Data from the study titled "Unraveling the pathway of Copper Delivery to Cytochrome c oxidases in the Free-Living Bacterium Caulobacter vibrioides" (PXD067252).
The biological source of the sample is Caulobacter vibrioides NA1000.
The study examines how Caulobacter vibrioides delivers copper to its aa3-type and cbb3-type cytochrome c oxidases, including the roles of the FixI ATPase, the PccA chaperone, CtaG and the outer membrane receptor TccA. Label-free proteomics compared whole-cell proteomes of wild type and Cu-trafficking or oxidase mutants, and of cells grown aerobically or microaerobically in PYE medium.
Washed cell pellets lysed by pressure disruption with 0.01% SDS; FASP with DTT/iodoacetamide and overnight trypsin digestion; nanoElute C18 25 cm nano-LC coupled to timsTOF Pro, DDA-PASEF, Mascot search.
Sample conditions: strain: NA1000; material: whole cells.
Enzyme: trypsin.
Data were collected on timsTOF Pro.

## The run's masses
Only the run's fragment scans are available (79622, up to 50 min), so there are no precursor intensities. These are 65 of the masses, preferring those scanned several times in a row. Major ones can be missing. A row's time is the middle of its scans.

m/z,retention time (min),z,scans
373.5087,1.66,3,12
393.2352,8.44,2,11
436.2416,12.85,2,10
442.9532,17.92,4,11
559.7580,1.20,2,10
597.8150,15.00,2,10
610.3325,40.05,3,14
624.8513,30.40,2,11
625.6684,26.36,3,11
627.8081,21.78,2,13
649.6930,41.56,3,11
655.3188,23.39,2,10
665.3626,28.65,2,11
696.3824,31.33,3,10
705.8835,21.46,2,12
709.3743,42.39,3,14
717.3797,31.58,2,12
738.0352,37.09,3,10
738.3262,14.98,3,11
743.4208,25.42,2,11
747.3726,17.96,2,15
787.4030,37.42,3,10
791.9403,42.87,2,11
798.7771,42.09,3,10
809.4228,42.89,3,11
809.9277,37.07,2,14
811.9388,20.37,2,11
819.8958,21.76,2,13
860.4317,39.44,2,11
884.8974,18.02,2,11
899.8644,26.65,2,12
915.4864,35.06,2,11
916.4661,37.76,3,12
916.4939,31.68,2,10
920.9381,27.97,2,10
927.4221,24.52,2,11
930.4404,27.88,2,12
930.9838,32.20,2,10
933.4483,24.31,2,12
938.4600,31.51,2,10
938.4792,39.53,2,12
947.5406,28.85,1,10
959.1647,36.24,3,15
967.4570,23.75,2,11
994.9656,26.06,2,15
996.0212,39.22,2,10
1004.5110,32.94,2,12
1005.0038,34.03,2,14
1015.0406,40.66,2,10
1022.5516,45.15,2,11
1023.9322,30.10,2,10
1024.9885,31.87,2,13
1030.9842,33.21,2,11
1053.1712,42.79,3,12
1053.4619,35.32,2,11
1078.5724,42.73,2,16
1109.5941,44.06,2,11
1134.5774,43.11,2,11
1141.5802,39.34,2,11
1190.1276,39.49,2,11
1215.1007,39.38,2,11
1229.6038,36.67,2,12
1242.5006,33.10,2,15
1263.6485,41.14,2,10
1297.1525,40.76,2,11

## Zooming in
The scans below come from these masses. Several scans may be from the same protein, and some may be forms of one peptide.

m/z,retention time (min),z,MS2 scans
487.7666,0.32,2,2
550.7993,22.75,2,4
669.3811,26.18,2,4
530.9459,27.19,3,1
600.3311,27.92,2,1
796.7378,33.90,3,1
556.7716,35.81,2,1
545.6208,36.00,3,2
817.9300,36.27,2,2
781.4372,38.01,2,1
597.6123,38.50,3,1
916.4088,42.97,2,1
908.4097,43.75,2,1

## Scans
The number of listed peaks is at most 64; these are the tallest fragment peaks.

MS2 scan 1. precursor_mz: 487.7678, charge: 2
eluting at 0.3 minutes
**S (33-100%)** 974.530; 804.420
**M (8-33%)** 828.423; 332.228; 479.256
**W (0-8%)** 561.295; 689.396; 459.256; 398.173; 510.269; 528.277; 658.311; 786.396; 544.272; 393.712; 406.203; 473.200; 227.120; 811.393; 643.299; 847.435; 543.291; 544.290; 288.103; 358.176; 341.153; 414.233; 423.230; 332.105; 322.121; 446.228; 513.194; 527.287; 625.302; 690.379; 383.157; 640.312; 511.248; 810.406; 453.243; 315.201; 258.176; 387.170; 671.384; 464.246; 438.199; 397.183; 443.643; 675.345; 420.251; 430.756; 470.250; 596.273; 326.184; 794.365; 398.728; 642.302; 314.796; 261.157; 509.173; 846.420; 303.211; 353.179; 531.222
Labelled peaks: none
Match: no peptide assigned

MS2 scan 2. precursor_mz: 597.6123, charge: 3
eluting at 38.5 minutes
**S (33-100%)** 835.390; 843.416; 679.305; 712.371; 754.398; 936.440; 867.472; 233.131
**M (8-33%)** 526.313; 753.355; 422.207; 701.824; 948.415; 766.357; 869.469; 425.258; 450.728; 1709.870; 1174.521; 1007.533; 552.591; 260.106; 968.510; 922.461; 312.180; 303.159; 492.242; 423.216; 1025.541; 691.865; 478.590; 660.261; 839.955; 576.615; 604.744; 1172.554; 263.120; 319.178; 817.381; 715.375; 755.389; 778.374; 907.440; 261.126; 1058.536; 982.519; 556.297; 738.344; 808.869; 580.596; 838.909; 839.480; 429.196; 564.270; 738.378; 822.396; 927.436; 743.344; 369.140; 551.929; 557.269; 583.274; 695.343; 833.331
Labelled peaks: 312.180 -> y(2), 425.258 -> y(3), 526.313 -> y(4), 712.371 -> y(6), 843.416 -> y(7), 422.207 -> y(7)++, 1172.554 -> y(10), 701.824 -> y(12)++, 822.396 -> y(15)++, 261.126 -> b(2), 948.415 -> b(9), 808.869 -> b(15)++, 319.178 -> y(5)-H2O++, 695.343 -> y(6)-NH3, 233.131 -> a(2), 260.106 -> int. GAM, 429.196 -> int. VDDV
Match: M(ox)IGAMVDDVMGETLHR
Reliability: 0.99
From: Deoxyguanosinetriphosphate triphosphohydrolase-like protein (CCNA_02087, B8GX62)

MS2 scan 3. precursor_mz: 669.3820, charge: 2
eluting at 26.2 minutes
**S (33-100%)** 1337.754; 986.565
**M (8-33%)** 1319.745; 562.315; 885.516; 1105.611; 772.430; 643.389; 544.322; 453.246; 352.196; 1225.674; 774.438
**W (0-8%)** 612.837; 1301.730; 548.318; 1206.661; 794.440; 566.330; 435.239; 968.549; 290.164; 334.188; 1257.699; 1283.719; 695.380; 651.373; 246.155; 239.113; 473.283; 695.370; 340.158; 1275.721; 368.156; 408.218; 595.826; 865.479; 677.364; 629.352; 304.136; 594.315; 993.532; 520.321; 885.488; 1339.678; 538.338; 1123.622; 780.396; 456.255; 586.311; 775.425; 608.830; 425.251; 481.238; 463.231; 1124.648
Labelled peaks: 246.155 -> y(2), 473.283 -> y(4), 544.322 -> y(5), 643.389 -> y(6), 772.430 -> y(7), 885.516 -> y(8), 986.565 -> y(9), 1123.622 -> y(10), 562.315 -> y(10)++, 612.837 -> y(11)++, 352.196 -> b(3), 453.246 -> b(4), 566.330 -> b(5), 695.370 -> b(6), 794.440 -> b(7), 865.479 -> b(8), 993.532 -> b(9), 456.255 -> y(4)-NH3, 968.549 -> y(9)-H2O, 1105.611 -> y(10)-H2O, 1206.661 -> y(11)-H2O, 334.188 -> b(3)-H2O, 435.239 -> b(4)-H2O, 548.318 -> b(5)-H2O, 677.364 -> b(6)-H2O, 425.251 -> a(4), 538.338 -> a(5), 1337.754 -> precursor, 239.113 -> int. TH, 481.238 -> int. HTLE
Match: LTHTLEVAQVAR
Reliability: 0.99
From: Deoxyguanosinetriphosphate triphosphohydrolase-like protein (CCNA_02087, B8GX62)

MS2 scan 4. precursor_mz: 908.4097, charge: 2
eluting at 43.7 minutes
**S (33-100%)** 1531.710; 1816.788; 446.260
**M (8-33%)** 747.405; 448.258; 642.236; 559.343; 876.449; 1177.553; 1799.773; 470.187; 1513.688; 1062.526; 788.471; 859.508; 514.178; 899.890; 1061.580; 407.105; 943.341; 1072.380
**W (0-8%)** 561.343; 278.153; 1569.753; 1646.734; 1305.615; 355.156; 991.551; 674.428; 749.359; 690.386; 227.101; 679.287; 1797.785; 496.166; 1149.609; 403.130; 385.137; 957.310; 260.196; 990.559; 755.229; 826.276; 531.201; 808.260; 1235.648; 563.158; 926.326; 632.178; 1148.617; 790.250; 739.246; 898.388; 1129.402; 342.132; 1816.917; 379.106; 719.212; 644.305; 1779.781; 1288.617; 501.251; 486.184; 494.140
Labelled peaks: 278.153 -> y(2), 448.258 -> y(4), 561.343 -> y(5), 674.428 -> y(6), 788.471 -> y(7), 859.508 -> y(8), 990.559 -> y(9), 1061.580 -> y(10), 1148.617 -> y(11), 1235.648 -> y(12), 1569.753 -> y(15), 407.105 -> b(3), 494.140 -> b(4), 755.229 -> b(7), 826.276 -> b(8), 957.310 -> b(9), 563.158 -> b(5)-H2O, 808.260 -> b(8)-H2O, 379.106 -> a(3), 899.890 -> precursor-NH3++
Match: MDC(cam)SSSSAMANLIGIMK
Reliability: 0.99
From: Phosphoglucomutase (CCNA_00083, A0A0H3C2P3)

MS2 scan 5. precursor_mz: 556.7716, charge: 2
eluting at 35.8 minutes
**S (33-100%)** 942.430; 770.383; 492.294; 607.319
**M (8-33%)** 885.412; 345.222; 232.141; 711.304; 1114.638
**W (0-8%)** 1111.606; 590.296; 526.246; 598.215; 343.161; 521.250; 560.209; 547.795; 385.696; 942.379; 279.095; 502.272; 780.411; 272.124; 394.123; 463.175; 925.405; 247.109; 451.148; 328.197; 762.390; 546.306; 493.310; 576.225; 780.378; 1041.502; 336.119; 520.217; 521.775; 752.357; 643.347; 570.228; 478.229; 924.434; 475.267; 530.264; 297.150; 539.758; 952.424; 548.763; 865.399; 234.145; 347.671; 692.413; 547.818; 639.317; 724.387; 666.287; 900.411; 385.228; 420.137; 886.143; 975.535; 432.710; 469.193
Labelled peaks: 232.141 -> y(2), 345.222 -> y(3), 492.294 -> y(4), 607.319 -> y(5), 770.383 -> y(6), 385.696 -> y(6)++, 885.412 -> y(7), 942.430 -> y(8), 1041.502 -> y(9), 521.250 -> y(9)++, 343.161 -> b(4), 328.197 -> y(3)-NH3, 475.267 -> y(4)-NH3, 590.296 -> y(5)-NH3, 924.434 -> y(8)-H2O, 925.405 -> y(8)-NH3, 272.124 -> int. VGD, 279.095 -> int. DY, 336.119 -> int. GDY, 394.123 -> int. DYD, 451.148 -> int. GDYD
Match: AVGDYDFLGR
Reliability: 0.99
From: Phosphoglucomutase (CCNA_00083, A0A0H3C2P3)

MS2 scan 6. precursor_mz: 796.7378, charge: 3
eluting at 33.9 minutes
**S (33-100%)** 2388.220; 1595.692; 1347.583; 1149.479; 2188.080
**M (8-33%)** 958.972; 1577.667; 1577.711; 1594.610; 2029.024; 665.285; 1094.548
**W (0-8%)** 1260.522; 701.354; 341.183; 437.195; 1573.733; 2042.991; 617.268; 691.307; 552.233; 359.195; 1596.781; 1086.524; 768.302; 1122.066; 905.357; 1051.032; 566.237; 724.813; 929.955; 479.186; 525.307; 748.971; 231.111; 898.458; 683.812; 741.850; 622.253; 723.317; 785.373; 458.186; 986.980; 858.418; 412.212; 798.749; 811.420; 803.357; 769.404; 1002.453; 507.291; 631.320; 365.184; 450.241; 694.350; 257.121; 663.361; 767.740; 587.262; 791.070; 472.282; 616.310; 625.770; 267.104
Labelled peaks: 898.458 -> y(8), 958.972 -> y(17)++, 1051.032 -> y(19)++, 2188.080 -> y(20), 1094.548 -> y(20)++, 359.195 -> b(4), 472.282 -> b(5), 507.291 -> b(10)++, 341.183 -> b(4)-H2O, 525.307 -> b(6)-H2O, 791.070 -> precursor-NH3+++, 2388.220 -> precursor
Match: SLSAIALNKDDQFSTHEIAEAK
Reliability: 0.90
From: Uncharacterized protein (CCNA_03297, A0A0H3CCY1)

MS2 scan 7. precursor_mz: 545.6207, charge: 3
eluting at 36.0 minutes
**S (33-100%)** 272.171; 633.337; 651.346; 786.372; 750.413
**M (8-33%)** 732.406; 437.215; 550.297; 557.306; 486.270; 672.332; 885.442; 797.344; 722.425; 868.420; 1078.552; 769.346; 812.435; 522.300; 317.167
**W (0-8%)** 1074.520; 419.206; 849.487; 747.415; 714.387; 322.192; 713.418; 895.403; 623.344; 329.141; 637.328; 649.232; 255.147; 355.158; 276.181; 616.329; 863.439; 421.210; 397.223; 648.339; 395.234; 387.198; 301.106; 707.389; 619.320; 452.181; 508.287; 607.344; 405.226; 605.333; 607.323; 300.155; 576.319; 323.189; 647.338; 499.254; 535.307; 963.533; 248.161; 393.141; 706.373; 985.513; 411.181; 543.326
Labelled peaks: 272.171 -> y(2), 387.198 -> y(3), 486.270 -> y(4), 557.306 -> y(5), 672.332 -> y(6), 786.372 -> y(7), 885.442 -> y(8), 322.192 -> b(3), 437.215 -> b(4), 550.297 -> b(5), 651.346 -> b(6), 750.413 -> b(7), 849.487 -> b(8), 963.533 -> b(9), 1078.552 -> b(10), 255.147 -> y(2)-NH3, 769.346 -> y(7)-NH3, 868.420 -> y(8)-NH3, 648.339 -> y(12)-H2O++, 419.206 -> b(4)-H2O, 633.337 -> b(6)-H2O, 317.167 -> b(6)-H2O++, 732.406 -> b(7)-H2O, 616.329 -> b(12)-NH3++, 522.300 -> a(5), 722.425 -> a(7), 300.155 -> int. ALD
Match: HALDLTVVNDAVDPR
Reliability: 0.99
From: Phosphoglucomutase (CCNA_00083, A0A0H3C2P3)

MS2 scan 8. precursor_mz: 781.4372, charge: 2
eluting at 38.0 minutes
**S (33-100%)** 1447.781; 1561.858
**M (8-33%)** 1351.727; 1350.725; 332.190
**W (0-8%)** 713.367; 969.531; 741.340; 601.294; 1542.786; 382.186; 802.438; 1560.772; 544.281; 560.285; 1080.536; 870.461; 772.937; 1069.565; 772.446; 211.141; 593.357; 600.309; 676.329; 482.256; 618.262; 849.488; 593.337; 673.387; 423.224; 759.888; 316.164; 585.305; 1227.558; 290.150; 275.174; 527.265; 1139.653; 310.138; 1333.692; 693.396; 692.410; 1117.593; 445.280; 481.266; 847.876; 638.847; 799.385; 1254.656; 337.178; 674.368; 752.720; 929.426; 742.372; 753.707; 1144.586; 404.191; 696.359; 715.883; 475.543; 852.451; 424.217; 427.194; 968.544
Labelled peaks: none
Match: no reliable match

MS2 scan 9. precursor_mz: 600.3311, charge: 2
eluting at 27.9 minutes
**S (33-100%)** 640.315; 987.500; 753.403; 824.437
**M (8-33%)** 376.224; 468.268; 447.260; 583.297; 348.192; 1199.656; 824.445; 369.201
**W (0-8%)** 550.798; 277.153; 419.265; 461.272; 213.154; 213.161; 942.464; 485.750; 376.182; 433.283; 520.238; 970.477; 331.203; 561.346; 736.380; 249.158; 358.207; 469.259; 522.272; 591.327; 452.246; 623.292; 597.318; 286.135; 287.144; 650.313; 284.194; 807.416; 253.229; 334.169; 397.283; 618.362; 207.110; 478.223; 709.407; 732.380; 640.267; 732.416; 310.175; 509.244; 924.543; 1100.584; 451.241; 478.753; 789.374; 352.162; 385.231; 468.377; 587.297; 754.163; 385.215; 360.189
Labelled peaks: 369.201 -> y(3), 468.268 -> y(4), 583.297 -> y(5), 640.315 -> y(6), 753.403 -> y(7), 824.437 -> y(8), 987.500 -> y(9), 1100.584 -> y(10), 550.798 -> y(10)++, 213.161 -> b(2), 376.224 -> b(3), 447.260 -> b(4), 451.241 -> y(4)-NH3, 623.292 -> y(6)-NH3, 736.380 -> y(7)-NH3, 807.416 -> y(8)-NH3, 970.477 -> y(9)-NH3, 358.207 -> b(3)-H2O, 419.265 -> a(4), 591.327 -> precursor-H2O++, 1199.656 -> precursor, 249.158 -> int. LY-CO, 277.153 -> int. LY, 348.192 -> int. LYA, 352.162 -> int. DVH
Match: VLYAIGDVHGR
Reliability: 0.99
From: Metallophosphatase family protein (CCNA_00167, A0A0H3C3X6)

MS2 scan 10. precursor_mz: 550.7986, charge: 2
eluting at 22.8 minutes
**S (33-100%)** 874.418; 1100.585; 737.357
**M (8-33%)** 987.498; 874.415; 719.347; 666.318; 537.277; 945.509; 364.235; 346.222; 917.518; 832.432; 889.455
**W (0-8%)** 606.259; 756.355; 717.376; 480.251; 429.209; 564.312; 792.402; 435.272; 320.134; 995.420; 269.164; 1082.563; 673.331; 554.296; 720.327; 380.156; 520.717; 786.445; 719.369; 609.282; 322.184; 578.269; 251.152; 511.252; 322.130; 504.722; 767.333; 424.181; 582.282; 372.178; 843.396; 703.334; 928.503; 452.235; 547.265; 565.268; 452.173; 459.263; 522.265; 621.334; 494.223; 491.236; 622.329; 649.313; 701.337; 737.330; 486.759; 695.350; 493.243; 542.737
Labelled peaks: none
Match: no confident match

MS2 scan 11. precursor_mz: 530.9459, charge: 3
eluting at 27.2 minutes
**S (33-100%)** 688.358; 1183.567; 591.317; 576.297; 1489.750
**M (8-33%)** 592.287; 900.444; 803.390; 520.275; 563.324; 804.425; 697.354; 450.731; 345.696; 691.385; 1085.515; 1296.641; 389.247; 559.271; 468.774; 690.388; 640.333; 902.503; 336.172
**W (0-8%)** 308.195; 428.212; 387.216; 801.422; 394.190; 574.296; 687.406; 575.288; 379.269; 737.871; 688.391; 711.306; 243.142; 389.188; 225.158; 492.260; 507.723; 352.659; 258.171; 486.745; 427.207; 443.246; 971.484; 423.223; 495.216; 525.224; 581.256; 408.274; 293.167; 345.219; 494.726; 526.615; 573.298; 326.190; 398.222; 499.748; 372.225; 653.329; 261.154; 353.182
Labelled peaks: none
Match: no peptide assigned
Part of the spectrum fits: VPPLPDAPDPSDKNK, 3+, precursor 530.61. Ions: 261.154 -> y(2), 688.358 -> y(6), 803.390 -> y(7), 900.444 -> y(8), 971.484 -> y(9), 1296.641 -> y(12)

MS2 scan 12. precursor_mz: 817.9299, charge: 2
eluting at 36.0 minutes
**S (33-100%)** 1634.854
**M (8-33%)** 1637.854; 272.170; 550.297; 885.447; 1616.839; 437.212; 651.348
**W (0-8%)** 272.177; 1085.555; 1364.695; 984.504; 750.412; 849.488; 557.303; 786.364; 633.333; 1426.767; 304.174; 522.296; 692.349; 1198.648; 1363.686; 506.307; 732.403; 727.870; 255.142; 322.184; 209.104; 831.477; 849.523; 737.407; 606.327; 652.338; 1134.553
Same neutral mass as scan 7, at another charge and at about the same time. Shared peaks include scan 7's b(5), b(6), b(7), b(8), y(2), y(5), y(7) and y(8).
Labelled peaks: 272.170 -> y(2), 557.303 -> y(5), 786.364 -> y(7), 885.447 -> y(8), 984.504 -> y(9), 1085.555 -> y(10), 1198.648 -> y(11), 1426.767 -> y(13), 209.104 -> b(2), 322.184 -> b(3), 437.212 -> b(4), 550.297 -> b(5), 651.348 -> b(6), 750.412 -> b(7), 849.488 -> b(8), 1363.686 -> b(13), 255.142 -> y(2)-NH3, 304.174 -> b(3)-H2O, 633.333 -> b(6)-H2O, 732.403 -> b(7)-H2O, 831.477 -> b(8)-H2O, 1634.854 -> precursor
Match: HALDLTVVNDAVDPR
Reliability: 0.99
From: Phosphoglucomutase (CCNA_00083, A0A0H3C2P3)

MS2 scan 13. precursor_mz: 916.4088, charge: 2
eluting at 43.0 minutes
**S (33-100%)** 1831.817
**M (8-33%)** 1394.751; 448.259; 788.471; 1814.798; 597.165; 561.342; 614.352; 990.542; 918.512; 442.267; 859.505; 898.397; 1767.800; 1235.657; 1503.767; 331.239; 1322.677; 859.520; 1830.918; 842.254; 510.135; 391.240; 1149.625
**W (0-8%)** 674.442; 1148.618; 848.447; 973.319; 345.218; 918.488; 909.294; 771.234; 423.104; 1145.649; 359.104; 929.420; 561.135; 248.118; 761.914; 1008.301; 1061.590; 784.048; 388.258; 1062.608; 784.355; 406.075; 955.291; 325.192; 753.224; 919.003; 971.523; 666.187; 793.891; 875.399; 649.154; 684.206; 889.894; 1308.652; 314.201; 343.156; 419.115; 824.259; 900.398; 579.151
Relative to scan 4, this peptide measures about 16.00 Da heavier. Shared peaks include that scan's y(4), y(5), y(7), y(8), y(9), y(10), y(11) and y(12). Shifted by that mass: that scan's b(3) to 423.104, b(4) to 510.135, b(7) to 771.234, b(9) to 973.319.
Labelled peaks: 391.240 -> y(3), 448.259 -> y(4), 561.342 -> y(5), 788.471 -> y(7), 859.505 -> y(8), 990.542 -> y(9), 1061.590 -> y(10), 1148.618 -> y(11), 1235.657 -> y(12), 1322.677 -> y(13), 423.104 -> b(3), 510.135 -> b(4), 597.165 -> b(5), 684.206 -> b(6), 771.234 -> b(7), 842.254 -> b(8), 973.319 -> b(9), 359.104 -> b(3)-CH4SO, 579.151 -> b(5)-H2O, 666.187 -> b(6)-H2O, 753.224 -> b(7)-H2O, 824.259 -> b(8)-H2O, 955.291 -> b(9)-H2O, 1831.817 -> precursor, 1149.625 -> y(11) iso1
Match: M(ox)DC(cam)SSSSAMANLIGIMK
Reliability: 0.99
From: Phosphoglucomutase (CCNA_00083, A0A0H3C2P3)

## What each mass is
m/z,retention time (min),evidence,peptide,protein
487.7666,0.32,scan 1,unlabelled,-
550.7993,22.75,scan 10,unlabelled,-
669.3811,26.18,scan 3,LTHTLEVAQVAR,CCNA_02087
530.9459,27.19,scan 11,unlabelled,-
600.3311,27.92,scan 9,VLYAIGDVHGR,Metallophosphatase family protein (A0A0H3C3X6)
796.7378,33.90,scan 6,SLSAIALNKDDQFSTHEIAEAK,Uncharacterized protein (A0A0H3CCY1)
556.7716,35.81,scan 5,AVGDYDFLGR,Phosphoglucomutase (A0A0H3C2P3)
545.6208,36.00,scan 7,HALDLTVVNDAVDPR,Phosphoglucomutase (A0A0H3C2P3)
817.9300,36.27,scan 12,HALDLTVVNDAVDPR,Phosphoglucomutase (A0A0H3C2P3)
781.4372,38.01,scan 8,unlabelled,-
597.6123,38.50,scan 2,M(ox)IGAMVDDVMGETLHR,CCNA_02087
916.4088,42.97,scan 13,M(ox)DC(cam)SSSSAMANLIGIMK,Phosphoglucomutase (A0A0H3C2P3)
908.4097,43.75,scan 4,MDC(cam)SSSSAMANLIGIMK,Phosphoglucomutase (A0A0H3C2P3)

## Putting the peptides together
- Scans 2 and 3: 2 peptides of Deoxyguanosinetriphosphate triphosphohydrolase-like protein (CCNA_02087, B8GX62). These scans cover residues 71-82 and 261-276 of its 394 residues.
- Scans 4, 5, 7, 12 and 13: 3 peptides of Phosphoglucomutase (CCNA_00083, A0A0H3C2P3). These scans cover residues 198-207, 248-262 and 276-292 of its 546 residues.